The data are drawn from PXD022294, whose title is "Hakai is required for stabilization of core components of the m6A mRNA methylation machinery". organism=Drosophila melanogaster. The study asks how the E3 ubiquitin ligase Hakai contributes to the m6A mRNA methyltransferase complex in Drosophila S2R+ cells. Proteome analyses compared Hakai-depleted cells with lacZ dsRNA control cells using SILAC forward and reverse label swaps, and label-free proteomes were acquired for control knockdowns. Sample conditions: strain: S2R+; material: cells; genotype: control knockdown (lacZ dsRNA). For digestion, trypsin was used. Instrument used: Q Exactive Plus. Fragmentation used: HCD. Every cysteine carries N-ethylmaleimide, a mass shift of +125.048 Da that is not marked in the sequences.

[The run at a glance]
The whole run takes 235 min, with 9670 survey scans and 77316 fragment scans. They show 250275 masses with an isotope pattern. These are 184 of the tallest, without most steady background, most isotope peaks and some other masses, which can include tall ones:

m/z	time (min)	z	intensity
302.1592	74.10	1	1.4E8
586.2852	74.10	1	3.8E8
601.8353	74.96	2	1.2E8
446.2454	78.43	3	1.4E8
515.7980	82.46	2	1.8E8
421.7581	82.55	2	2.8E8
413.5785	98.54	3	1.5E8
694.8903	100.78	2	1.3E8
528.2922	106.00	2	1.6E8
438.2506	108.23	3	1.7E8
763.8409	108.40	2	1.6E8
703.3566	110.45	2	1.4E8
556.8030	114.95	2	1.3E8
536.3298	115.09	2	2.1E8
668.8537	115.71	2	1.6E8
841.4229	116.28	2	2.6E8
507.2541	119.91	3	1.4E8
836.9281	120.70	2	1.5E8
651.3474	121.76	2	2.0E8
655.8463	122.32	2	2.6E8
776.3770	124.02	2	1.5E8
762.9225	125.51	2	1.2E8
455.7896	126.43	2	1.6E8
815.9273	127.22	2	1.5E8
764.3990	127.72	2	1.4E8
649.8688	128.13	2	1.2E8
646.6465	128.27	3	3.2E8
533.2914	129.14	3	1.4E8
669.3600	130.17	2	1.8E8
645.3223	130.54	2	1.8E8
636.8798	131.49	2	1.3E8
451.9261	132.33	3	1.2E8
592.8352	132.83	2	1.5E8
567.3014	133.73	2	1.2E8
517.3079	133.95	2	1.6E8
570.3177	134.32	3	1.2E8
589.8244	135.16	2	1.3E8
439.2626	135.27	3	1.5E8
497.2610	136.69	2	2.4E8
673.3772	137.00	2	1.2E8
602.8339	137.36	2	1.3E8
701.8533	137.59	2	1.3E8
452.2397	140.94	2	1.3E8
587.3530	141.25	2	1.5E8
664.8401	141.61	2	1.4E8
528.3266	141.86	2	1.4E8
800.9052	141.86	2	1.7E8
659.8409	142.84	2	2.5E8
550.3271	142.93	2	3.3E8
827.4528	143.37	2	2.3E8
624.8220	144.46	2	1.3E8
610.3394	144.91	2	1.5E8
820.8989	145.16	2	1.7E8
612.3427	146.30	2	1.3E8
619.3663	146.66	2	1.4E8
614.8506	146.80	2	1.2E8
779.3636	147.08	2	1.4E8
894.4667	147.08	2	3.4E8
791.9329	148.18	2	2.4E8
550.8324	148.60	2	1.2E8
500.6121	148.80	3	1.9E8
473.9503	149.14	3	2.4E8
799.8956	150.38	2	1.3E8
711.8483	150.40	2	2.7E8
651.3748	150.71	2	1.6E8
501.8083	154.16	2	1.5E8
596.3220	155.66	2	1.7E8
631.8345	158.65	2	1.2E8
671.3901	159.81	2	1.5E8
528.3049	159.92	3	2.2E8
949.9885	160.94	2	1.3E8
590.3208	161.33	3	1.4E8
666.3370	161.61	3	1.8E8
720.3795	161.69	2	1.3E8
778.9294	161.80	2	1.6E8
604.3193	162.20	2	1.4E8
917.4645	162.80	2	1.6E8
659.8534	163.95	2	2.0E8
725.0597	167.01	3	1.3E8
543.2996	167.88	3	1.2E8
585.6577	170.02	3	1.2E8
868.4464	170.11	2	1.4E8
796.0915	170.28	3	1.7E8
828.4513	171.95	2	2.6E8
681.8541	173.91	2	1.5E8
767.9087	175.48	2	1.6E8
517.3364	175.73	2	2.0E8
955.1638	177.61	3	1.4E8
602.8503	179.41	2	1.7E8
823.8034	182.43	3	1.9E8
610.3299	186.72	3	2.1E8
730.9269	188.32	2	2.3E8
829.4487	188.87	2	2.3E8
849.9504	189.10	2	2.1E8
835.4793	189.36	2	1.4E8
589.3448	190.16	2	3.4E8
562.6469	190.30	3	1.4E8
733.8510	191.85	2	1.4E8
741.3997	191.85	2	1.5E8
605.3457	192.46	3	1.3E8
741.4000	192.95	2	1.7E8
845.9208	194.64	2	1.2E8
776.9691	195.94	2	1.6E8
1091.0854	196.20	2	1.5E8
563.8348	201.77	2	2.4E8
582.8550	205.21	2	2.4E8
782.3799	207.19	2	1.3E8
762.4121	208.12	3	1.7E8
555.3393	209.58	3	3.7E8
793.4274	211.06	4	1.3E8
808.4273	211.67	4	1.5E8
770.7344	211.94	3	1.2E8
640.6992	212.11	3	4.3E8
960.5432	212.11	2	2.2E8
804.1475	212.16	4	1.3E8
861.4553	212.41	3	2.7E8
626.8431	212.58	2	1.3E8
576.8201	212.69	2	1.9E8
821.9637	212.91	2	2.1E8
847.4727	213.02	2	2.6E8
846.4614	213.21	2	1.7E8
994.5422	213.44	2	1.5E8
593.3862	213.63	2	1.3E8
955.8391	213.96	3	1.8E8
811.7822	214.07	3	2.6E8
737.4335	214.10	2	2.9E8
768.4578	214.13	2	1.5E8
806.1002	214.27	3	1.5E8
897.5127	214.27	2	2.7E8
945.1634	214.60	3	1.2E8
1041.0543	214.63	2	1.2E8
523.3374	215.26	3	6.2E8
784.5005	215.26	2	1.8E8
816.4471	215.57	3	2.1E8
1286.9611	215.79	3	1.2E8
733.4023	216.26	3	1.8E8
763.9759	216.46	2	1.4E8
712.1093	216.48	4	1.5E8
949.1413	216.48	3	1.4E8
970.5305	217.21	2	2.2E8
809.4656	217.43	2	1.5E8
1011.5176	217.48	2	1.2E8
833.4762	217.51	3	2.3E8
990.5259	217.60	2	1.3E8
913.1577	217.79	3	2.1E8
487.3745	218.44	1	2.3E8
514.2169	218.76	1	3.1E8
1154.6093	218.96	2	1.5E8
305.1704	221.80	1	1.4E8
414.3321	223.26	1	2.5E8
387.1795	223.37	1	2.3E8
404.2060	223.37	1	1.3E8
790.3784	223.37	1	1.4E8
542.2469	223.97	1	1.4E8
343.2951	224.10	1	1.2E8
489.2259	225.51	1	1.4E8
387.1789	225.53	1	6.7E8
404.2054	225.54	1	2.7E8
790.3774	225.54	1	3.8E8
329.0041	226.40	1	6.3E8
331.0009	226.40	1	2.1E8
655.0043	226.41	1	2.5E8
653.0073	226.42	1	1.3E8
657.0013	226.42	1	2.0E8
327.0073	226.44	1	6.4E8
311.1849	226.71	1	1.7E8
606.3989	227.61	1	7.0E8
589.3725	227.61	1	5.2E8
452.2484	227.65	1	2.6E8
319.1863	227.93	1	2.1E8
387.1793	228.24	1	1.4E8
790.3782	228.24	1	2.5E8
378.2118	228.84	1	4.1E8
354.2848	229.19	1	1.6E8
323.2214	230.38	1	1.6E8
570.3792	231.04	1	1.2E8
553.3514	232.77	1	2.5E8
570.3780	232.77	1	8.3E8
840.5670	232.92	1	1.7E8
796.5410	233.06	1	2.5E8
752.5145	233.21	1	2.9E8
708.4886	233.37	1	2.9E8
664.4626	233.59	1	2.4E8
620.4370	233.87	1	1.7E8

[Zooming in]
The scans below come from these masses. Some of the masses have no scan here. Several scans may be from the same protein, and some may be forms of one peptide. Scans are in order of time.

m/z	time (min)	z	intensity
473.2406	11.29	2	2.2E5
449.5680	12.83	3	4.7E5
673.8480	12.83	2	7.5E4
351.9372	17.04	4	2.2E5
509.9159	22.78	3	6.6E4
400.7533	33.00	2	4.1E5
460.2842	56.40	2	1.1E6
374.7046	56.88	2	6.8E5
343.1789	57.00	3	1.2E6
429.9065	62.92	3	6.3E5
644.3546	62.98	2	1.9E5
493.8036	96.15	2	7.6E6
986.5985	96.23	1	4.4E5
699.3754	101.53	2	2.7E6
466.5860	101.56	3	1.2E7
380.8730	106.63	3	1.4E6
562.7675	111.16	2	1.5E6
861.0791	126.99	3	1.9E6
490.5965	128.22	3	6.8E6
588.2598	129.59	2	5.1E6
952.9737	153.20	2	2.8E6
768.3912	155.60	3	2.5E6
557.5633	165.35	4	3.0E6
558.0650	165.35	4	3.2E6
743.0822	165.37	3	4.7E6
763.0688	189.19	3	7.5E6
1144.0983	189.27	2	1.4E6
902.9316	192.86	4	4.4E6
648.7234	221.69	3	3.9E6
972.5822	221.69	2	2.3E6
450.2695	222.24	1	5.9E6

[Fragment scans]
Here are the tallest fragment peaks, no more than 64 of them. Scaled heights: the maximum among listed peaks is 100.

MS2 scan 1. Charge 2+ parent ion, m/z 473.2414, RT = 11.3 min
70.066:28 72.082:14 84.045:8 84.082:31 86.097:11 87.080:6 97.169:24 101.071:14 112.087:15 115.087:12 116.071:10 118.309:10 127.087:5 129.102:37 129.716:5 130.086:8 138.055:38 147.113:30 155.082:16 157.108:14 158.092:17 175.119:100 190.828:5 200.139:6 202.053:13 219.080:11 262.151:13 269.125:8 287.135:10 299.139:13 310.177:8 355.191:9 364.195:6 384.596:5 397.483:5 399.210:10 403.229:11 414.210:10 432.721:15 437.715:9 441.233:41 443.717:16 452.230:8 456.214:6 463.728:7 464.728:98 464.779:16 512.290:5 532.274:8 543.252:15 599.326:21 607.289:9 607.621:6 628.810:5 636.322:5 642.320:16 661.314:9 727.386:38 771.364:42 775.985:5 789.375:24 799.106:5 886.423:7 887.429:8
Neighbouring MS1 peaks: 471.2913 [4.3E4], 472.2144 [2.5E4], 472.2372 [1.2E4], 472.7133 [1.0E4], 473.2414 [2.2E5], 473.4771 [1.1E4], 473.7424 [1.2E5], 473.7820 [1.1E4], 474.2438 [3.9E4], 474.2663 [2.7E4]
Possible identities:
- RQEEVER | very high, 99%
Source protein: Probable ATP-dependent RNA helicase DDX23 (Dmel\CG10333, Q9VJ74)
Annotation: 175.119: y1, 464.728: precursor-NH3²⁺, 771.364: b6, 789.375: y6, 158.092: y1-NH3, 642.320: b5, 112.087: Imm-R-NH3, 543.252: b4, 72.082: Imm-V, 157.108: y1-H2O, 101.071: Imm-Q, 403.229: y3, 287.135: y2-NH3, 414.210: b3, 661.314: y5, 532.274: y4, 84.045: Imm-E-H2O

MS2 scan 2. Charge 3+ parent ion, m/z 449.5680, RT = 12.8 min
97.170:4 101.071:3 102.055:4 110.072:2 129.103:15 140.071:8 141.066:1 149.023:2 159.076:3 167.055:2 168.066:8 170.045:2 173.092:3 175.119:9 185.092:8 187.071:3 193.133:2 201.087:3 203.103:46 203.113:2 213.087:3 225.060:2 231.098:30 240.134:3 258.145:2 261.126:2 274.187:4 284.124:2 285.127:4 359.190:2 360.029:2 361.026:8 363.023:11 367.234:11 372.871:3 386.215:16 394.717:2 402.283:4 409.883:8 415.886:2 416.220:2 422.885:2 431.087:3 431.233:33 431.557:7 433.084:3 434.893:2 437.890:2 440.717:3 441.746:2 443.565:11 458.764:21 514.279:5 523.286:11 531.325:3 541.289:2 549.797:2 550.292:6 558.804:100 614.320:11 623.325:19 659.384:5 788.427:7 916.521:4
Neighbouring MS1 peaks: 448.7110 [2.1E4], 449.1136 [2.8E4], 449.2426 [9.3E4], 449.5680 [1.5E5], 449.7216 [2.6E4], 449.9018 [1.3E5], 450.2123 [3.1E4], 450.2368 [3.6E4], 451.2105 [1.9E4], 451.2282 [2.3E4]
Possible identities:
- TEAEKEQEKVR | very high, 99%
Source protein: Probable ATP-dependent RNA helicase DDX23 (Dmel\CG10333, Q9VJ74)
Annotation: 558.804: y9²⁺, 203.103: a2, 231.098: b2, 458.764: y7²⁺, 623.325: y10²⁺, 443.565: precursor-H2O³⁺, 523.286: y8²⁺, 614.320: y10-H2O²⁺, 175.119: y1, 788.427: y6, 550.292: y9-NH3²⁺, 514.279: y8-H2O²⁺, 659.384: y5, 102.055: Imm-E, 274.187: y2, 916.521: y7, 402.283: y3, 201.087: int. EA, 173.092: int. EA-CO, 240.134: int. EK-H2O, 372.871: y9³⁺, 101.071: Imm-Q, 213.087: b2-H2O, 531.325: y4, 416.220: y10³⁺ isotope, 193.133: y3-NH3²⁺, 394.717: y6²⁺, 415.886: y10³⁺, 284.124: b3-H2O, 549.797: y9-H2O²⁺, 258.145: int. EK

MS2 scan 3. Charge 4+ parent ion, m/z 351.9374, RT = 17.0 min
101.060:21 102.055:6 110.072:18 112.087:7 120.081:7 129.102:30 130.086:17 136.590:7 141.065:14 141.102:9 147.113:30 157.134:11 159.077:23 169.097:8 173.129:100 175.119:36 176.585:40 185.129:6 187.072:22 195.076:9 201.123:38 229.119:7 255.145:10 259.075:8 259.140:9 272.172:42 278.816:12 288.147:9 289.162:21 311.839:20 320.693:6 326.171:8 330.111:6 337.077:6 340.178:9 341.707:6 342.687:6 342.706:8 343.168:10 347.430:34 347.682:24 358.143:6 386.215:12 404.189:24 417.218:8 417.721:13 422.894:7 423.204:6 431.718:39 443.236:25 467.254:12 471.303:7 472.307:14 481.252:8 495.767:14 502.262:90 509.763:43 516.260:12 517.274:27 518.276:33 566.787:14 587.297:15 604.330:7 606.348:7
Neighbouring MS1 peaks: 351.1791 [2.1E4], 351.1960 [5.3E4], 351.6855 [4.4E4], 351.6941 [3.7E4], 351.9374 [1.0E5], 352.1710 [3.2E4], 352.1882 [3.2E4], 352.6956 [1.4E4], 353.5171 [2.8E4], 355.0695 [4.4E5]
Possible identities:
- HREDRPAVGNPR at M+1 | very high, 99%
Source protein: Probable ATP-dependent RNA helicase DDX23 (Dmel\CG10333, Q9VJ74)
Annotation: 509.763: b9²⁺, 272.172: y2, 431.718: b7²⁺, 175.119: y1, 347.430: precursor-NH3⁴⁺, 443.236: y4, 347.682: precursor-NH3⁴⁺ isotope, 110.072: Imm-H, 566.787: b10²⁺, 386.215: y3, 255.145: y2-NH3, 288.147: b7³⁺, 340.178: b9³⁺, 481.252: b8²⁺, 136.590: y2²⁺, 112.087: Imm-R-NH3, 422.894: y11³⁺, 102.055: Imm-E

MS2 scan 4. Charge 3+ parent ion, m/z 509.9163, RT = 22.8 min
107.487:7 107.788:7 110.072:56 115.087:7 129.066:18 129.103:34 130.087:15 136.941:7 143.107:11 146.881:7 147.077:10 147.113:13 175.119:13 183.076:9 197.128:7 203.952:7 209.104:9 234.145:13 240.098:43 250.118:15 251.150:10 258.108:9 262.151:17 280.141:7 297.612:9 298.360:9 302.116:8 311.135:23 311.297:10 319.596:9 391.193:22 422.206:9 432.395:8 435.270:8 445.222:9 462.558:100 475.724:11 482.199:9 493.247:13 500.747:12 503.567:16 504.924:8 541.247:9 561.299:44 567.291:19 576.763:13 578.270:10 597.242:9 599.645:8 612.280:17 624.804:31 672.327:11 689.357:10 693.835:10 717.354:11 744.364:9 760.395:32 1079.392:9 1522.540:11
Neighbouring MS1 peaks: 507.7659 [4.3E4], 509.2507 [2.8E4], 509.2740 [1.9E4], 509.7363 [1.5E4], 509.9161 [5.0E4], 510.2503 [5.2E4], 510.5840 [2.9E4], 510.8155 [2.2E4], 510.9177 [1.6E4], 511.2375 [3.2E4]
Possible identities:
- AAHDAAREQMAAASK | very high, 99%
Source protein: Probable ATP-dependent RNA helicase DDX23 (Dmel\CG10333, Q9VJ74)
Annotation: 462.558: y13³⁺, 110.072: Imm-H, 129.103: y1-H2O, 624.804: y12²⁺, 567.291: y11²⁺, 612.280: b12²⁺, 130.087: y1-NH3, 147.113: y1, 234.145: y2, 576.763: b11²⁺, 475.724: b9²⁺, 258.108: int. DAA, 541.247: b10²⁺, 280.141: b3, 115.087: a2

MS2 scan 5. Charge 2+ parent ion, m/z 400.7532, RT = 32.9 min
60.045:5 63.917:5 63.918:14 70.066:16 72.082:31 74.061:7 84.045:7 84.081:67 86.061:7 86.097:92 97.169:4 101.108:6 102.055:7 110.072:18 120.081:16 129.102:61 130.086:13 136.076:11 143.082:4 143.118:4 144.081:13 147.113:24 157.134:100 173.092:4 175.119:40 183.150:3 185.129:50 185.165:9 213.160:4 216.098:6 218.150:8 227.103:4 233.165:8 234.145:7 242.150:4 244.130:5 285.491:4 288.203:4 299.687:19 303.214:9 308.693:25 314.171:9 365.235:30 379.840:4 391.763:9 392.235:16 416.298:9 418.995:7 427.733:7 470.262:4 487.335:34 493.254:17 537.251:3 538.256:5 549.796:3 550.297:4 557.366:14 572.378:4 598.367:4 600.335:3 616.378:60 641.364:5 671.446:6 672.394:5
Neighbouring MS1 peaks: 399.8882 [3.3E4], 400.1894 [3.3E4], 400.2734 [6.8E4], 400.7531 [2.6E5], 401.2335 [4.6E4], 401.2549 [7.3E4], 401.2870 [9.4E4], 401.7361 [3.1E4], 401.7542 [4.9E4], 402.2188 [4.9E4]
Possible identities:
- ALEAIKR | very high, 99%
Source protein: Probable ATP-dependent RNA helicase DDX23 (Dmel\CG10333, Q9VJ74)
Annotation: 157.134: a2, 86.097: Imm-L/I, 84.081: Imm-K-NH3, 616.378: y5, 185.129: b2, 175.119: y1, 487.335: y4, 365.235: y6²⁺, 308.693: y5²⁺, 299.687: y5-H2O²⁺, 314.171: b3, 416.298: y3, 303.214: y2, 84.045: Imm-E-H2O, 102.055: Imm-E, 101.108: Imm-K, 598.367: y5-H2O

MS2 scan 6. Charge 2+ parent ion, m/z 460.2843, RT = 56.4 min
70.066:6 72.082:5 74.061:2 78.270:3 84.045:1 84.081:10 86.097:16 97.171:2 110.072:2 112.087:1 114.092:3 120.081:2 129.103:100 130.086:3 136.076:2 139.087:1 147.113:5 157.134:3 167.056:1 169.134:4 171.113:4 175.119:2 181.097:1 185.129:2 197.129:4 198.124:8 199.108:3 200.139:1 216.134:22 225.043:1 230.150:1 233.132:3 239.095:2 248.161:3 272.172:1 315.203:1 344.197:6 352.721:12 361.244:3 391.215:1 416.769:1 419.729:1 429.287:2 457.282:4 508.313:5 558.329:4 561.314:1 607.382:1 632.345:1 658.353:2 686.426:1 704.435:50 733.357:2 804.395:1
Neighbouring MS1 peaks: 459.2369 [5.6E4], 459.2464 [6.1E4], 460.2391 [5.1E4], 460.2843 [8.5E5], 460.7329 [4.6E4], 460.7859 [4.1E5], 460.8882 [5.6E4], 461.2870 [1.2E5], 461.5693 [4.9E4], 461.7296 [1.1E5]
Possible identities:
- SKPVFLTK | very high, 99%
Source protein: Probable ATP-dependent RNA helicase DDX23 (Dmel\CG10333, Q9VJ74)
Annotation: 129.103: y1-H2O, 704.435: y6, 216.134: b2, 86.097: Imm-L/I, 352.721: y6²⁺, 84.081: Imm-K-NH3, 198.124: b2-H2O, 70.066: Imm-P, 344.197: int. PVF, 508.313: y4, 72.082: Imm-V, 147.113: y1, 457.282: int. PVFL, 197.129: int. PV, 558.329: int. PVFLT, 169.134: int. PV-CO, 361.244: y3, 248.161: y2, 199.108: b2-NH3, 130.086: y1-NH3, 120.081: Imm-F, 74.061: Imm-T, 686.426: y6-H2O, 607.382: y5, 416.769: y7²⁺, 230.150: y2-H2O

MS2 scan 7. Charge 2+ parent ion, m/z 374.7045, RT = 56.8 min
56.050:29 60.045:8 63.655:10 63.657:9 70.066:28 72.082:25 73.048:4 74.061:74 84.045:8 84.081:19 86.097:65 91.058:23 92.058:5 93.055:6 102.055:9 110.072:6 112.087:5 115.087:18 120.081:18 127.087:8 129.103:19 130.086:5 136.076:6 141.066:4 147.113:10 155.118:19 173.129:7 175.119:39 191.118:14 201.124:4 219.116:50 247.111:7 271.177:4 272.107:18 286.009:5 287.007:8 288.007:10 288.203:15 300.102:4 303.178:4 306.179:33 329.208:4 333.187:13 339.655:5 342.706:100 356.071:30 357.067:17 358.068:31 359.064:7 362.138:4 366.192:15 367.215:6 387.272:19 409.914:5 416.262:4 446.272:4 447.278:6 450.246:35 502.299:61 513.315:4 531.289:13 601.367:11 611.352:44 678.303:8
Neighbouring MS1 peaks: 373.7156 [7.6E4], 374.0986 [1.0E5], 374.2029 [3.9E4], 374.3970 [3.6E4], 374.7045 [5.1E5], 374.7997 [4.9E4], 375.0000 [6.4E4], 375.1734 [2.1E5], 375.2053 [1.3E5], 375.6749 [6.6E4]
Possible identities:
- M(ox)VAGLNK | very low, 35%
Source protein: Neither inactivation nor afterpotential protein C (ninaC, P10676), if the peptide is right
Annotation: 342.706: precursor-CH4SO²⁺, 86.097: Imm-L/I, 502.299: y5, 219.116: a2, 72.082: Imm-V, 84.081: Imm-K-NH3, 129.103: y1-H2O, 366.192: precursor-NH3²⁺, 601.367: y6, 147.113: y1, 247.111: b2, 130.086: y1-NH3

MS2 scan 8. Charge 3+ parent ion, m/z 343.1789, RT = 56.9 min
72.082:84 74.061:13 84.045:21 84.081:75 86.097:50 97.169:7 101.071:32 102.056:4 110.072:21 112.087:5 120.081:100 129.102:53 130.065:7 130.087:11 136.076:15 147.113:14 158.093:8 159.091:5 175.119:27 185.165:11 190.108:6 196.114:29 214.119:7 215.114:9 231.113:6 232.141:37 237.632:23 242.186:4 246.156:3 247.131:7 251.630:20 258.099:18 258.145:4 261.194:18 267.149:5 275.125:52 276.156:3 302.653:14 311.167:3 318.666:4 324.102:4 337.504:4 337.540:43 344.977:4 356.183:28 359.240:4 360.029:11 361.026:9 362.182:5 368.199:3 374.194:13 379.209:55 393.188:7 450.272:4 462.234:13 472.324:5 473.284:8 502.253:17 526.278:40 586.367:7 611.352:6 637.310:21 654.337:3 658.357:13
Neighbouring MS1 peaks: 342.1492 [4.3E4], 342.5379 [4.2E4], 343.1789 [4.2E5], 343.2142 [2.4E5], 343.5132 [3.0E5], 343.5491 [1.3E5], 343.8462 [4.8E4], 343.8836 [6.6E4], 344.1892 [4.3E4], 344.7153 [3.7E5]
Possible identities:
- HHVQFFGR | very high, 99%
Source protein: Probable ATP-dependent RNA helicase DDX23 (Dmel\CG10333, Q9VJ74)
Annotation: 120.081: Imm-F, 72.082: Imm-V, 379.209: y3, 275.125: b2, 526.278: y4, 232.141: y2, 101.071: Imm-Q, 356.183: b3-H2O, 175.119: y1, 110.072: Imm-H, 637.310: y5-NH3, 84.045: Imm-Q-NH3, 251.630: b4²⁺, 502.253: b4, 374.194: b3, 215.114: y2-NH3, 158.093: y1-NH3, 247.131: a2, 190.108: y3²⁺, 112.087: Imm-R-NH3, 362.182: y3-NH3, 337.504: precursor-NH3³⁺, 654.337: y5

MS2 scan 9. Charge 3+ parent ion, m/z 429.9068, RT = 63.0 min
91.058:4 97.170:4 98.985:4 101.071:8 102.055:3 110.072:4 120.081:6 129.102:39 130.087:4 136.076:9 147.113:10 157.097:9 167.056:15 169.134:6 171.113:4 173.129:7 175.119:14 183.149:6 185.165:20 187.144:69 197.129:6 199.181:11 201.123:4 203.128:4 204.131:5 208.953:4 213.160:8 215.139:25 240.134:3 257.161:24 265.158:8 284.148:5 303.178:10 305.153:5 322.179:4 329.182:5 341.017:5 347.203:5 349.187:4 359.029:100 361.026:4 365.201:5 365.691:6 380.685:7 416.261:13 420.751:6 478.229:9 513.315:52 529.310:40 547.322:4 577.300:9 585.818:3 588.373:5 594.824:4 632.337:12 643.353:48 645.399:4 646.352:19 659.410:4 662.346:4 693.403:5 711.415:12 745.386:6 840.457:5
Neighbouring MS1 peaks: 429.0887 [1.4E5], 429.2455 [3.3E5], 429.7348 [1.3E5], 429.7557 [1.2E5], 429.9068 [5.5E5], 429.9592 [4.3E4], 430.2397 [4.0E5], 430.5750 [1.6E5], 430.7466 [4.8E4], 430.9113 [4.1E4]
Possible identities:
- VGYKEPTPIQR | very high, 99%
Source protein: Probable ATP-dependent RNA helicase DDX23 (Dmel\CG10333, Q9VJ74)
Annotation: 513.315: y4, 129.102: a2, 257.161: y4²⁺, 175.119: y1, 416.261: y3, 711.415: y6, 303.178: y2, 577.300: b5, 136.076: Imm-Y, 478.229: int. GYKE, 157.097: b2, 101.071: Imm-Q, 840.457: y7, 693.403: y6-H2O, 347.203: y6-H2O²⁺, 594.824: y10²⁺, 349.187: int. GYK, 585.818: y10-H2O²⁺, 102.055: Imm-E

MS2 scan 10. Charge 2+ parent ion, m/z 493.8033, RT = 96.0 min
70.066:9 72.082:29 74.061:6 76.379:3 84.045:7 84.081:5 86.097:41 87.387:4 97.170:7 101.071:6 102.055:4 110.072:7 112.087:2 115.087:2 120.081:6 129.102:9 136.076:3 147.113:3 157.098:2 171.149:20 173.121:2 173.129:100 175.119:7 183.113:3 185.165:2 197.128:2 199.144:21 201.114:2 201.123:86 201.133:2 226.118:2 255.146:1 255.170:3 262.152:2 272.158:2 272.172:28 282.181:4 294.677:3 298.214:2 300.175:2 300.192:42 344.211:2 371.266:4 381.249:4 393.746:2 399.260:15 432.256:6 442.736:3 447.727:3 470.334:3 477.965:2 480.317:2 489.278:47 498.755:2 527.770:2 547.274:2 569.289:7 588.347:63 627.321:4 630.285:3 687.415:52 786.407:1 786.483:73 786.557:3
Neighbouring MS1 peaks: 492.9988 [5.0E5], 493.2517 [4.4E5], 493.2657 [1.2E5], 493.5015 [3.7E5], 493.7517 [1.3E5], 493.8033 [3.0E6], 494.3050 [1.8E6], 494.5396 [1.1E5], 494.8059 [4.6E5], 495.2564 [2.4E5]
Possible identities:
- TVVVVGGLSR | very high, 99%
Source protein: Probable ATP-dependent RNA helicase DDX23 (Dmel\CG10333, Q9VJ74)
Annotation: 173.129: a2, 201.123: b2, 786.483: y8, 588.347: y6, 687.415: y7, 489.278: y5, 300.192: b3, 86.097: Imm-L/I, 72.082: Imm-V, 199.144: int. VV, 171.149: int. VV-CO, 399.260: b4, 129.102: int. VG-CO, 175.119: y1, 74.061: a1, 432.256: y4, 371.266: a4, 282.181: b3-H2O, 381.249: b4-H2O, 183.113: b2-H2O, 294.677: y6²⁺, 480.317: b5-H2O, 112.087: Imm-R-NH3, 393.746: y8²⁺, 157.098: int. VG, 298.214: int. VVV, 262.152: y2, 344.211: y7²⁺

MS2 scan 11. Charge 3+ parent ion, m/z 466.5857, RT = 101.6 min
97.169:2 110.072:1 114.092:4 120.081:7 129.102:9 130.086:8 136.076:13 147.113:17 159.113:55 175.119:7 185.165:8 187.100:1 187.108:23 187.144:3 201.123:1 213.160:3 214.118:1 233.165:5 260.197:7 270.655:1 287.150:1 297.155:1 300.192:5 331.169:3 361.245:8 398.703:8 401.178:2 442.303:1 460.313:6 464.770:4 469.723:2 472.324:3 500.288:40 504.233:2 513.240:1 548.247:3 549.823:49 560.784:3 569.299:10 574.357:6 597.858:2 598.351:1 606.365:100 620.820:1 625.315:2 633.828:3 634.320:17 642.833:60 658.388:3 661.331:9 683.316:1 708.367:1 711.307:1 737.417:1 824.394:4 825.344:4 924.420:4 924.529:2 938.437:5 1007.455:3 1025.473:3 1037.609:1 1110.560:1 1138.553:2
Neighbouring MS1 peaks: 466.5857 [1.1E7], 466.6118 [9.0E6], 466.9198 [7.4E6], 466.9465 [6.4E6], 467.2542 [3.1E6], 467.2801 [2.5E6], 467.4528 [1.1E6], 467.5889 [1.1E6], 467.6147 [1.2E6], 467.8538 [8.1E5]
Possible identities:
- IFREDYNVTIK | very high, 99%
Source protein: Probable ATP-dependent RNA helicase DDX23 (Dmel\CG10333, Q9VJ74)
Annotation: 642.833: y10²⁺, 634.320: y10-NH3²⁺, 147.113: y1, 136.076: Imm-Y, 569.299: y9²⁺, 661.331: b5, 129.102: y1-H2O, 130.086: y1-NH3, 361.245: y3, 120.081: Imm-F, 260.197: y2, 460.313: y4, 574.357: y5, 938.437: b7, 233.165: a2, 824.394: b6, 548.247: int. FRED, 633.828: y10-H2O²⁺, 331.169: b5²⁺, 469.723: b7²⁺, 1138.553: b9, 401.178: int. RED, 737.417: y6, 1110.560: a9, 442.303: y4-H2O

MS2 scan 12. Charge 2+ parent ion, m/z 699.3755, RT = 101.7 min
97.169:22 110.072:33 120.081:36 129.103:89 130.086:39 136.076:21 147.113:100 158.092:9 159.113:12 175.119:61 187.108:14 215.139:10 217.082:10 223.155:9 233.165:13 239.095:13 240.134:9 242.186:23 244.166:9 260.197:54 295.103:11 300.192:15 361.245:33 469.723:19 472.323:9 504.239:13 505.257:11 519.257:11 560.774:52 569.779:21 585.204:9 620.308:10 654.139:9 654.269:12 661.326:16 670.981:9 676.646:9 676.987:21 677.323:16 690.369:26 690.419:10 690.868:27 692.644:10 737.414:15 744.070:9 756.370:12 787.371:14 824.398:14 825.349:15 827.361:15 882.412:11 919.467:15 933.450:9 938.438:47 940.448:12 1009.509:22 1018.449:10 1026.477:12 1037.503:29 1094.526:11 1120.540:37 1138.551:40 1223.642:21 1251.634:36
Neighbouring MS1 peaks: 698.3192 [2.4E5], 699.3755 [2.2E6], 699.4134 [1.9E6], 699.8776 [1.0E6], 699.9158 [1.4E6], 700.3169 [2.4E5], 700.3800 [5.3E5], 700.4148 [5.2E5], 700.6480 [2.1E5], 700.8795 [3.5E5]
Same neutral mass as scan 11, at another charge and at about the same time. Recurring here: scan 11's b6, b7, b7²⁺, b9, y1, y2, y3 and y6.
Possible identities:
- IFREDYNVTIK | very high, 99%
Source protein: Probable ATP-dependent RNA helicase DDX23 (Dmel\CG10333, Q9VJ74)
Annotation: 147.113: y1, 129.103: y1-H2O, 260.197: y2, 560.774: b9-H2O²⁺, 938.438: b7, 1138.551: b9, 130.086: y1-NH3, 1120.540: b9-H2O, 1251.634: b10, 120.081: Imm-F, 361.245: y3, 1037.503: b8, 690.868: precursor-NH3²⁺, 690.369: precursor-H2O²⁺, 242.186: y2-H2O, 1009.509: a8, 569.779: b9²⁺, 136.076: Imm-Y, 1223.642: a10, 469.723: b7²⁺, 661.326: b5, 737.414: y6, 824.398: b6, 233.165: a2, 519.257: b8²⁺, 215.139: int. TI

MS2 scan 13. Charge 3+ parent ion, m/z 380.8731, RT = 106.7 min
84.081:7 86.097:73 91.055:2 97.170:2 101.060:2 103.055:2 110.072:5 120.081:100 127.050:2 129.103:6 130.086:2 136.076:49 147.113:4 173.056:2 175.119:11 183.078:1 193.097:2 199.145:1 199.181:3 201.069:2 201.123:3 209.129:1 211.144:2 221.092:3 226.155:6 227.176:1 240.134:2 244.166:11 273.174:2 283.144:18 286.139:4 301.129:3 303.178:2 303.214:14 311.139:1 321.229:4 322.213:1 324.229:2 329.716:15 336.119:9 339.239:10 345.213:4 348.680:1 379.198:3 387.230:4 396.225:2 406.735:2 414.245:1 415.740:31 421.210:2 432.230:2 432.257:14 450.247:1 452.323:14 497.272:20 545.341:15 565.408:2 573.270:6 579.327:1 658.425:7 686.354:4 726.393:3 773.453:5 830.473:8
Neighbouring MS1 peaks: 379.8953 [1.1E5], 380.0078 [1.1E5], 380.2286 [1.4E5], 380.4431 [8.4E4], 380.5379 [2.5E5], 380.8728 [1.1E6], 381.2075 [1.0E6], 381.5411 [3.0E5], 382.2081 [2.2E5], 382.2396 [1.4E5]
Possible identities:
- FYGDLLEKR | very high, 99%
Source protein: Probable ATP-dependent RNA helicase DDX23 (Dmel\CG10333, Q9VJ74)
Annotation: 120.081: Imm-F, 86.097: Imm-L/I, 136.076: Imm-Y, 415.740: y7²⁺, 497.272: y8²⁺, 283.144: a2, 545.341: y4, 329.716: y5²⁺, 303.214: y2, 432.257: y3, 175.119: y1, 336.119: int. YGD, 830.473: y7, 84.081: Imm-K-NH3, 658.425: y5, 773.453: y6, 286.139: int. GDL, 387.230: y6²⁺, 199.181: int. LL-CO, 221.092: int. YG, 273.174: y4²⁺, 406.735: y7-H2O²⁺, 193.097: int. YG-CO, 173.056: int. GD, 311.139: b2, 227.176: int. LL, 414.245: y3-H2O

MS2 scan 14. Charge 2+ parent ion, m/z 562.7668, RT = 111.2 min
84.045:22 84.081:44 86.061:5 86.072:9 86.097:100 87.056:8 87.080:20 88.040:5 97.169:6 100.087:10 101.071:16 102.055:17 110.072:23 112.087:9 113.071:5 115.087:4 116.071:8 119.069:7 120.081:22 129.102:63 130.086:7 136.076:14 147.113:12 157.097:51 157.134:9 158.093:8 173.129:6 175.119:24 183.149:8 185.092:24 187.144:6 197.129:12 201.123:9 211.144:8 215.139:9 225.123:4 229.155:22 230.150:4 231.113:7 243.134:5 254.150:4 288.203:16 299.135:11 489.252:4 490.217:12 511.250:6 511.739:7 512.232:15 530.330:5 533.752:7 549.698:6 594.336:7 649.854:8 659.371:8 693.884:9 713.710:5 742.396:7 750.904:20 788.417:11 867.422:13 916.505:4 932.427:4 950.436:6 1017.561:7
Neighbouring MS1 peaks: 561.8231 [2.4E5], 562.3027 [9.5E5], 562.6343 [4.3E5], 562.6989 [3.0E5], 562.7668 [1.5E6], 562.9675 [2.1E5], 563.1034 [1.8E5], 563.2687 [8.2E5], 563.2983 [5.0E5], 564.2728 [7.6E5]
Possible identities: no confident match

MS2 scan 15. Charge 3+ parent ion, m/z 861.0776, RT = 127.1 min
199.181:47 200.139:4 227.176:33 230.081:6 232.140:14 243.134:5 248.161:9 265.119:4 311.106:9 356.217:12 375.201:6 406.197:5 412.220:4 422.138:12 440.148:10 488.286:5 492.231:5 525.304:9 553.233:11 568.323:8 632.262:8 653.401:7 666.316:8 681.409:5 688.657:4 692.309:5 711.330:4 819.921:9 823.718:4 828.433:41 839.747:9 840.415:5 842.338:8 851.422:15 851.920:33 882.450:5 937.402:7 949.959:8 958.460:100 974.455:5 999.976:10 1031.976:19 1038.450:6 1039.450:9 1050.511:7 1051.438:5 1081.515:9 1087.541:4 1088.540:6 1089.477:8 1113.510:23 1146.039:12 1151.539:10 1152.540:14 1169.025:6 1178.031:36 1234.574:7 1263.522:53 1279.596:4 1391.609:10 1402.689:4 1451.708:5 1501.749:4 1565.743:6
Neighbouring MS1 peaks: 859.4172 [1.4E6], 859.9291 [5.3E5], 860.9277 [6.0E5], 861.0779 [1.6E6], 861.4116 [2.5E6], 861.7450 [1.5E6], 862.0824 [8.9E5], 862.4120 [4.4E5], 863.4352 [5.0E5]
Possible identities:
- ILEYM(ox)PVTNLKPDTEEAEDETK | very high, 99%
Source protein: Probable ATP-dependent RNA helicase DDX23 (Dmel\CG10333, Q9VJ74)
Annotation: 958.460: y17²⁺, 1263.522: y11, 199.181: a2, 1178.031: y20²⁺, 227.176: b2, 1113.510: y19²⁺, 1031.976: y18²⁺, 1146.039: y20-CH4SO²⁺, 422.138: int. EYM(ox)-H2O, 356.217: b3, 553.233: int. LEYM(ox), 1391.609: y12, 440.148: int. EYM(ox), 999.976: y18-CH4SO²⁺, 248.161: y2, 1081.515: y19-CH4SO²⁺, 311.106: int. YM(ox), 525.304: int. PVTNL, 839.747: precursor-CH4SO³⁺, 666.316: b5, 632.262: y11²⁺, 1234.574: y21²⁺, 653.401: int. PVTNLK, 1169.025: y20-H2O²⁺, 692.309: y6, 406.197: int. LEY, 492.231: y4, 1051.438: y9, 243.134: int. LE, 412.220: int. PVTN

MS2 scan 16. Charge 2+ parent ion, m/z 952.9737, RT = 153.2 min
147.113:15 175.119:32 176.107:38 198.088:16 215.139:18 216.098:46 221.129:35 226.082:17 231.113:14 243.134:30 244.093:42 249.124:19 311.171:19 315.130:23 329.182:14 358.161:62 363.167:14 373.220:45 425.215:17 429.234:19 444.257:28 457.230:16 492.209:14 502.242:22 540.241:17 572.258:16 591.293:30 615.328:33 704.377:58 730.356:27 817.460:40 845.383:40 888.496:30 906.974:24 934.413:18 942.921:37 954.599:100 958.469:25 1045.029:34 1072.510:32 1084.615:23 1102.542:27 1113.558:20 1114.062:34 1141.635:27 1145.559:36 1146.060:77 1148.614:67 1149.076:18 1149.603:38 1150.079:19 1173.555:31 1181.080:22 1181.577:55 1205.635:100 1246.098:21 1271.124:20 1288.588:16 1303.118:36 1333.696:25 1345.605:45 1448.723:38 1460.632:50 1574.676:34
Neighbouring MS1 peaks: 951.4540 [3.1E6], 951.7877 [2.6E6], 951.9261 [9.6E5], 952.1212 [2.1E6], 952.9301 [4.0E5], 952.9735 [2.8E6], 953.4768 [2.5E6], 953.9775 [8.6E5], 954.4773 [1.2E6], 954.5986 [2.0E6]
Possible identities:
- LEDVDQGPYAIIM(ox)APTR | very high, 99%
Source protein: Probable ATP-dependent RNA helicase DDX23 (Dmel\CG10333, Q9VJ74)
Annotation: 1205.635: y11, 1148.614: y10, 358.161: b3, 704.377: y6, 373.220: y3, 817.460: y7, 1448.723: y13, 175.119: y1, 888.496: y8, 591.293: y5, 243.134: b2, 444.257: y4, 1141.635: y11-CH4SO, 1333.696: y12, 1084.615: y10-CH4SO, 429.234: a4, 215.139: a2, 572.258: b5, 457.230: b4

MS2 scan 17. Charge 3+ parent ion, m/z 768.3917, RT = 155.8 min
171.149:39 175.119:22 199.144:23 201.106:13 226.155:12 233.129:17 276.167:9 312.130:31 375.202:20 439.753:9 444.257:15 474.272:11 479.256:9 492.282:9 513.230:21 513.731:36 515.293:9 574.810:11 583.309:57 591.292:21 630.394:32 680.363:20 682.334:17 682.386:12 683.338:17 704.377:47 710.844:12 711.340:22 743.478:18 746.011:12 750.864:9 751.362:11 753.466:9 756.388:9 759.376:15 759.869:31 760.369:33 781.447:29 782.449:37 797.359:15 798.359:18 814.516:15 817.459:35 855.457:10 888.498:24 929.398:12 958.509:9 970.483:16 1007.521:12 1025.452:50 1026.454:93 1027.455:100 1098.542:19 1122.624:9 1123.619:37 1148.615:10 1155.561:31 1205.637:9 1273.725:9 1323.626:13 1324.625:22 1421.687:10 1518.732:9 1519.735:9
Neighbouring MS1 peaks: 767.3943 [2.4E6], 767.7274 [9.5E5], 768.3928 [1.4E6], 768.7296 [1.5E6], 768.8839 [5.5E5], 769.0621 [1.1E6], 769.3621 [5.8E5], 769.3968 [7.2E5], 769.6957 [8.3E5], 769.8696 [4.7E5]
Against scan 16, the neutral mass is about 398.22 Da heavier. Shared peaks include that scan's y1, y4, y5, y6, y7, y8, y10 and y11. Shifted by that mass: that scan's b3 to 756.388 (b6 here), b4 to 855.457 (b7 here), b5 to 970.483 (b8 here).
Possible identities:
- IERLEDVDQGPYAIIM(ox)APTR | very high, 99%
Source protein: Probable ATP-dependent RNA helicase DDX23 (Dmel\CG10333, Q9VJ74)
Annotation: 704.377: y6, 817.459: y7, 1155.561: b10, 888.498: y8, 175.119: y1, 591.292: y5, 1098.542: b9, 970.483: b8, 444.257: y4, 574.810: y10²⁺, 1148.615: y10, 855.457: b7, 756.388: b6, 753.466: y7-CH4SO, 1205.637: y11, 276.167: y2

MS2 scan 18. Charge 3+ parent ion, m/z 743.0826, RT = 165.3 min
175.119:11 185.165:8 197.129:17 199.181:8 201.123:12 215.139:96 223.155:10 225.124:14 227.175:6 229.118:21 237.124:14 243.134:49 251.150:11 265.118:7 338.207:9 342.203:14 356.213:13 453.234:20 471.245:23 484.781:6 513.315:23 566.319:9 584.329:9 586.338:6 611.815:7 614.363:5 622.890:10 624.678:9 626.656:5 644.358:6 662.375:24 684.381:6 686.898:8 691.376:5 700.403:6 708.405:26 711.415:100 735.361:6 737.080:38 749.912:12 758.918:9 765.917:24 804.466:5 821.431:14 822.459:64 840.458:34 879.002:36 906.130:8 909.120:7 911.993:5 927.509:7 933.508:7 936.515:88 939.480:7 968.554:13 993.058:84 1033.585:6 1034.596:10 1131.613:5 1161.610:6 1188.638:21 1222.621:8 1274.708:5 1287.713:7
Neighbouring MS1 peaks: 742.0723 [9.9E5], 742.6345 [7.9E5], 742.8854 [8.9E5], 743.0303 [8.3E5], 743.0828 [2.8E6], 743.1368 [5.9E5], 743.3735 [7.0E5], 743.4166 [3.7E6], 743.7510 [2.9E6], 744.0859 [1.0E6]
Relative to scan 9, this peptide measures about 939.53 Da heavier. Recurring here: scan 9's y1, y4, y6 and y7.
Possible identities:
- EIIDIIDKVGYKEPTPIQR | very high, 99%
Source protein: Probable ATP-dependent RNA helicase DDX23 (Dmel\CG10333, Q9VJ74)
Annotation: 711.415: y6, 215.139: a2, 936.515: y16²⁺, 993.058: y17²⁺, 822.459: y14²⁺, 243.134: b2, 737.080: precursor-H2O³⁺, 879.002: y15²⁺, 840.458: y7, 708.405: y12²⁺, 765.917: y13²⁺, 662.375: y17³⁺, 513.315: y4, 471.245: b4, 229.118: int. ID, 1188.638: y10, 453.234: b4-H2O, 342.203: int. IID, 225.124: b2-H2O, 968.554: y8, 201.123: int. ID-CO, 749.912: b13-H2O²⁺, 175.119: y1, 338.207: b3-H2O, 758.918: b13²⁺, 624.678: y16³⁺, 584.329: b5, 199.181: int. II-CO, 1287.713: y11, 927.509: y16-H2O²⁺, 644.358: y11²⁺, 484.781: y8²⁺, 227.175: int. II, 614.363: y5, 1131.613: y9

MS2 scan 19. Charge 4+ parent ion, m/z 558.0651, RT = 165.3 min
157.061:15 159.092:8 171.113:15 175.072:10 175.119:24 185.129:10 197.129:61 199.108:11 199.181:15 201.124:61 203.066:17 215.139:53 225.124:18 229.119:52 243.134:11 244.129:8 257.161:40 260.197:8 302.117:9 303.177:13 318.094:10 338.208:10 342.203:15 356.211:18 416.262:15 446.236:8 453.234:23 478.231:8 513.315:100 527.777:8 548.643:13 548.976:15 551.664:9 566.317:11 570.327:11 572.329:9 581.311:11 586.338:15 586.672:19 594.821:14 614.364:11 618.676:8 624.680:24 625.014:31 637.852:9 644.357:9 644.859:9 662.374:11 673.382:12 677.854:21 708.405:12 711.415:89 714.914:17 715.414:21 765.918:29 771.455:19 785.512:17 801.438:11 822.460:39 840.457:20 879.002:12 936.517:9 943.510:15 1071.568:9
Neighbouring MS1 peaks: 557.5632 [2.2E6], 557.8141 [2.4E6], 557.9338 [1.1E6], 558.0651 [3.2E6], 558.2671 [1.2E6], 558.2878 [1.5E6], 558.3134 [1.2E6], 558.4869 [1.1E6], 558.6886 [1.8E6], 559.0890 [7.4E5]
Possible identities:
- EIIDIIDKVGYKEPTPIQR at M+2 | very high, 99%
Source protein: Probable ATP-dependent RNA helicase DDX23 (Dmel\CG10333, Q9VJ74)
Annotation: 513.315: y4, 711.415: y6, 201.124: int. ID-CO, 215.139: a2, 229.119: int. ID, 257.161: y4²⁺, 822.460: y14²⁺, 625.014: y16³⁺ isotope, 765.918: y13²⁺, 624.680: y16³⁺, 175.119: y1, 453.234: b4-H2O, 840.457: y7, 586.672: y15³⁺ isotope, 356.211: y6²⁺, 225.124: b2-H2O, 342.203: int. IID, 416.262: y3, 171.113: int. PT-CO, 548.976: y14³⁺ isotope, 586.338: y15³⁺, 594.821: y10²⁺, 548.643: y14³⁺, 303.177: y2, 708.405: y12²⁺, 879.002: y15²⁺, 614.364: y5, 566.317: y9²⁺, 662.374: y17³⁺, 243.134: b2, 199.108: int. PT, 338.208: b3-H2O, 644.859: y11²⁺ isotope, 644.357: y11²⁺, 936.517: y16²⁺, 478.231: int. GYKE, 244.129: int. DK

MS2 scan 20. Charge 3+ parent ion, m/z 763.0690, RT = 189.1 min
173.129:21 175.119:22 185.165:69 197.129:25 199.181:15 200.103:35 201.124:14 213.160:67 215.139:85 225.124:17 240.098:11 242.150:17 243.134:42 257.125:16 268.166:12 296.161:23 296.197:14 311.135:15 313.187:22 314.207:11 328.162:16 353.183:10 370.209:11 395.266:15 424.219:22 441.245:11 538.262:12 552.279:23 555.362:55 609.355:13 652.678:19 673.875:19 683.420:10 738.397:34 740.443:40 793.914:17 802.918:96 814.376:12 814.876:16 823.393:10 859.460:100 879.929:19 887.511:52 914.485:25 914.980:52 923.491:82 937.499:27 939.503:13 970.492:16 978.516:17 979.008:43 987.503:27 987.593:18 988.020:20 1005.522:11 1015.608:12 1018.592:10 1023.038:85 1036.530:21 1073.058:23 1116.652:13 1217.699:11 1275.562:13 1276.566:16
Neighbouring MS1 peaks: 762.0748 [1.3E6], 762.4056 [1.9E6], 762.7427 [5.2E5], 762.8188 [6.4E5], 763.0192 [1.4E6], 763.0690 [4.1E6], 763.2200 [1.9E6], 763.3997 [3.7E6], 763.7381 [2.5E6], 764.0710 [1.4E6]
Possible identities:
- ELAQQIEEETTKFGQPLGIR | very high, 99%
Source protein: Probable ATP-dependent RNA helicase DDX23 (Dmel\CG10333, Q9VJ74)
Annotation: 859.460: y15²⁺, 802.918: y14²⁺, 215.139: a2, 1023.038: y18²⁺, 923.491: y16²⁺, 555.362: y5, 887.511: y8, 914.980: y16-NH3²⁺, 979.008: y17-NH3²⁺, 243.134: b2, 740.443: y7, 200.103: int. AQ, 738.397: y13²⁺, 914.485: y16-H2O²⁺, 552.279: b5-H2O, 296.161: b3-H2O, 424.219: b4-H2O, 175.119: y1, 313.187: int. LAQ, 673.875: y12²⁺, 225.124: b2-H2O, 242.150: int. QI, 793.914: y14-H2O²⁺, 978.516: y17-H2O²⁺, 328.162: int. AQQ, 257.125: int. QQ, 609.355: y11²⁺, 1116.652: y10, 268.166: int. PLG, 1015.608: y9, 370.209: int. QQI, 441.245: int. LAQQ, 1217.699: y11, 683.420: y6

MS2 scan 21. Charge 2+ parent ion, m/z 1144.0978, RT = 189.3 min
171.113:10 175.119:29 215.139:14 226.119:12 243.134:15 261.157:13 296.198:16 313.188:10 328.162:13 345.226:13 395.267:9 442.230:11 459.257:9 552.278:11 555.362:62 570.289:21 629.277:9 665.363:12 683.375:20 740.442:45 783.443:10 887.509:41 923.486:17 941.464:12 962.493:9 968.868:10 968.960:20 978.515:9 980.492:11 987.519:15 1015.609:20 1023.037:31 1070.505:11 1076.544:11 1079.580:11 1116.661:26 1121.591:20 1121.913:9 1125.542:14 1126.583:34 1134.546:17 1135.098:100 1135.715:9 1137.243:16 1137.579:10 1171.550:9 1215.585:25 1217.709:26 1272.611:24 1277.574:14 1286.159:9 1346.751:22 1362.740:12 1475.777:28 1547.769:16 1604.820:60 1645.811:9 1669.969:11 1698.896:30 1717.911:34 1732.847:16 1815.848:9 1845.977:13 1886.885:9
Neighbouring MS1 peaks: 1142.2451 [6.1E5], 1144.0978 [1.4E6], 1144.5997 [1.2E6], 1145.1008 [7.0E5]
Same neutral mass as scan 20, at another charge and at about the same time. Recurring here: that scan's y5, y7, y8, y9, y10, y11, y16²⁺ and y18²⁺.
Possible identities:
- ELAQQIEEETTKFGQPLGIR | very high, 99%
Source protein: Probable ATP-dependent RNA helicase DDX23 (Dmel\CG10333, Q9VJ74)
Annotation: 1135.098: precursor-H2O²⁺, 555.362: y5, 1604.820: y14, 740.442: y7, 887.509: y8, 1717.911: y15, 1023.037: y18²⁺, 175.119: y1, 1475.777: y13, 1217.709: y11, 1116.661: y10, 1272.611: b11, 1346.751: y12, 570.289: b5, 683.375: b6, 1015.609: y9, 923.486: y16²⁺, 1547.769: b13, 1732.847: b15, 987.519: y17²⁺, 243.134: b2, 215.139: a2, 1845.977: y16, 328.162: int. AQQ, 345.226: y3, 941.464: b8, 226.119: int. QP, 665.363: b6-H2O, 442.230: b4, 552.278: b5-H2O, 1070.505: b9, 1079.580: y19²⁺, 313.188: int. LAQ, 171.113: int. LG, 1171.550: b10, 978.515: y17-H2O²⁺

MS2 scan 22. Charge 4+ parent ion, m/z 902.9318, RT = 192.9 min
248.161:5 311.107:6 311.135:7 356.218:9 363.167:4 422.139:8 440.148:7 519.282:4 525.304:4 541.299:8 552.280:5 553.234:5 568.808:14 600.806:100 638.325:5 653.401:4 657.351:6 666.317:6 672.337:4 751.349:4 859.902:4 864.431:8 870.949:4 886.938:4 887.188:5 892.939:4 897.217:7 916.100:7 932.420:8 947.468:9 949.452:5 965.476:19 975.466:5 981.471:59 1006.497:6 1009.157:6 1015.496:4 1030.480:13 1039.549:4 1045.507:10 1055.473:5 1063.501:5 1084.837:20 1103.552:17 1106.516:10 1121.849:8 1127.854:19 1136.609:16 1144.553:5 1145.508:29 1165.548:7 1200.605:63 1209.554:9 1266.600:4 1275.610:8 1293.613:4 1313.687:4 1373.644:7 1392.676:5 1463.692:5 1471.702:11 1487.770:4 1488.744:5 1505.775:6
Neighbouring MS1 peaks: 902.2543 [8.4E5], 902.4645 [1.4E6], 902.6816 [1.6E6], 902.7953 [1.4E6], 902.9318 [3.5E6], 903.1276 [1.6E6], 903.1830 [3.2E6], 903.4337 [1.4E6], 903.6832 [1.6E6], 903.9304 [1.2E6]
Possible identities:
- ILEYM(ox)PVTNLKPDTEEAEDETKLMENFYTK at M+1 | high, 90%
Source protein: Probable ATP-dependent RNA helicase DDX23 (Dmel\CG10333, Q9VJ74)
Annotation: 981.471: y25³⁺, 1145.508: y19²⁺, 1084.837: y27³⁺, 1127.854: y28³⁺, 1030.480: y26³⁺, 1471.702: y25²⁺, 1045.507: y8, 1209.554: y20²⁺, 356.218: b3, 422.139: int. EYM(ox)-H2O, 932.420: y7, 916.100: y23³⁺, 440.148: int. EYM(ox), 1373.644: y23²⁺, 1165.548: y29³⁺, 666.317: b5, 638.325: a5, 248.161: y2, 553.234: int. LEYM(ox), 653.401: int. PVTNLK, 525.304: int. PVTNL, 519.282: b4, 859.902: y14²⁺, 672.337: y5, 751.349: y12-NH3²⁺

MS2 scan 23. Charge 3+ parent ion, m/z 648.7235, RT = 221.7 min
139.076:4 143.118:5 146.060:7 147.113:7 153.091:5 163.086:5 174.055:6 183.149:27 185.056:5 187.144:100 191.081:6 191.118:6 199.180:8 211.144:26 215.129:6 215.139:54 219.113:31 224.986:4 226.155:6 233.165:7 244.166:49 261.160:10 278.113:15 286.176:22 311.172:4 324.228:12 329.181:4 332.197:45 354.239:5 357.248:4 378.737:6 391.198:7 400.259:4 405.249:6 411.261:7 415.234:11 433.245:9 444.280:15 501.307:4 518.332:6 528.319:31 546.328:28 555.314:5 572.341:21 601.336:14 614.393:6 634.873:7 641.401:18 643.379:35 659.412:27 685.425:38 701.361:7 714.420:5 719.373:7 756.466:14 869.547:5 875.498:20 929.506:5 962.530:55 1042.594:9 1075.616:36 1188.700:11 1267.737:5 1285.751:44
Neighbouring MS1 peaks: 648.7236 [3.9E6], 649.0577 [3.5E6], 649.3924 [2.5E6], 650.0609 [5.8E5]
Possible identities:
- TLAFLIPLLSW(kyn)IQSLPK | high, 90%
Source protein: Probable ATP-dependent RNA helicase DDX23 (Dmel\CG10333, Q9VJ74)
Annotation: 187.144: a2, 962.530: y8, 215.139: b2, 244.166: y2, 332.197: int. LAF, 1285.751: y11, 685.425: y6, 1075.616: y9, 643.379: y11²⁺, 219.113: int. AF, 528.319: b5-H2O, 546.328: b5, 659.412: b6, 183.149: int. IP-CO, 211.144: int. IP, 286.176: b3, 572.341: y5, 875.498: y7, 641.401: b6-H2O, 444.280: y4, 278.113: int. SW(kyn), 601.336: int. PLLSW(kyn), 756.466: b7, 324.228: int. LIP, 415.234: b4-H2O, 1188.700: y10, 261.160: int. FL, 433.245: b4, 391.198: int. LSW(kyn), 147.113: y1, 411.261: int. PLLS, 233.165: int. FL-CO, 405.249: a4, 518.332: a5, 191.118: int. AF-CO, 226.155: y2-H2O, 869.547: b8, 714.420: int. PLLSW(kyn)I, 555.314: y5-NH3, 1267.737: y11-H2O, 311.172: int. IQS-H2O, 357.248: y3, 329.181: int. IQS

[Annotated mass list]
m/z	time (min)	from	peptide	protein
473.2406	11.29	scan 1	RQEEVER	Probable ATP-dependent RNA helicase DDX23 (Q9VJ74)
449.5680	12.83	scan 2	TEAEKEQEKVR	Probable ATP-dependent RNA helicase DDX23 (Q9VJ74)
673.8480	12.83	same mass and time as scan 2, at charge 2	TEAEKEQEKVR	Probable ATP-dependent RNA helicase DDX23 (Q9VJ74)
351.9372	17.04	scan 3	HREDRPAVGNPR at M+1	Probable ATP-dependent RNA helicase DDX23 (Q9VJ74)
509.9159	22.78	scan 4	AAHDAAREQMAAASK	Probable ATP-dependent RNA helicase DDX23 (Q9VJ74)
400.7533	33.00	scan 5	ALEAIKR	Probable ATP-dependent RNA helicase DDX23 (Q9VJ74)
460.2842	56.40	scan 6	SKPVFLTK	Probable ATP-dependent RNA helicase DDX23 (Q9VJ74)
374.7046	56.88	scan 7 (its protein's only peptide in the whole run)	M(ox)VAGLNK (only a guess)	ninaC, if the peptide is right (rests on one peptide)
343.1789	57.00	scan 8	HHVQFFGR	Probable ATP-dependent RNA helicase DDX23 (Q9VJ74)
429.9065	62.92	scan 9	VGYKEPTPIQR	Probable ATP-dependent RNA helicase DDX23 (Q9VJ74)
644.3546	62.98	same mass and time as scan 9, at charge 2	VGYKEPTPIQR	Probable ATP-dependent RNA helicase DDX23 (Q9VJ74)
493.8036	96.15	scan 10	TVVVVGGLSR	Probable ATP-dependent RNA helicase DDX23 (Q9VJ74)
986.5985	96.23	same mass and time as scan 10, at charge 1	TVVVVGGLSR	Probable ATP-dependent RNA helicase DDX23 (Q9VJ74)
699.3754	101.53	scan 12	IFREDYNVTIK	Probable ATP-dependent RNA helicase DDX23 (Q9VJ74)
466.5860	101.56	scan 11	IFREDYNVTIK	Probable ATP-dependent RNA helicase DDX23 (Q9VJ74)
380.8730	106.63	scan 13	FYGDLLEKR	Probable ATP-dependent RNA helicase DDX23 (Q9VJ74)
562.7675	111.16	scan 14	no label	-
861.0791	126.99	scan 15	ILEYM(ox)PVTNLKPDTEEAEDETK	Probable ATP-dependent RNA helicase DDX23 (Q9VJ74)
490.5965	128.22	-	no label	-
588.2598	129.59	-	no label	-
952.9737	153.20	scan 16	LEDVDQGPYAIIM(ox)APTR	Probable ATP-dependent RNA helicase DDX23 (Q9VJ74)
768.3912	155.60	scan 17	IERLEDVDQGPYAIIM(ox)APTR	Probable ATP-dependent RNA helicase DDX23 (Q9VJ74)
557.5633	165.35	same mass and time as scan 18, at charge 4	EIIDIIDKVGYKEPTPIQR	Probable ATP-dependent RNA helicase DDX23 (Q9VJ74)
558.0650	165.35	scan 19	EIIDIIDKVGYKEPTPIQR at M+2	Probable ATP-dependent RNA helicase DDX23 (Q9VJ74)
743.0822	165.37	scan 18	EIIDIIDKVGYKEPTPIQR	Probable ATP-dependent RNA helicase DDX23 (Q9VJ74)
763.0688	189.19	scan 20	ELAQQIEEETTKFGQPLGIR	Probable ATP-dependent RNA helicase DDX23 (Q9VJ74)
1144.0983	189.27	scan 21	ELAQQIEEETTKFGQPLGIR	Probable ATP-dependent RNA helicase DDX23 (Q9VJ74)
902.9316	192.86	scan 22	ILEYM(ox)PVTNLKPDTEEAEDETKLMENFYTK at M+1	Probable ATP-dependent RNA helicase DDX23 (Q9VJ74)
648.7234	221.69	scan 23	TLAFLIPLLSW(kyn)IQSLPK	Probable ATP-dependent RNA helicase DDX23 (Q9VJ74)
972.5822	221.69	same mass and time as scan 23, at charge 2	TLAFLIPLLSW(kyn)IQSLPK	Probable ATP-dependent RNA helicase DDX23 (Q9VJ74)
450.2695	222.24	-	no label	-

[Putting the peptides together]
- Scans 1, 2, 3, 4, 5, 6, 8, 9, 10, 11, 12, 13, 15, 16, 17, 18, 19, 20, 21, 22 and 23: 18 peptides of Probable ATP-dependent RNA helicase DDX23 (Dmel\CG10333, Q9VJ74). These scans cover residues 15-26, 146-153, 157-170, 173-187, 297-304, 322-330, 332-342, 375-385, 404-422, 445-511 and 569-598 of its 822 residues.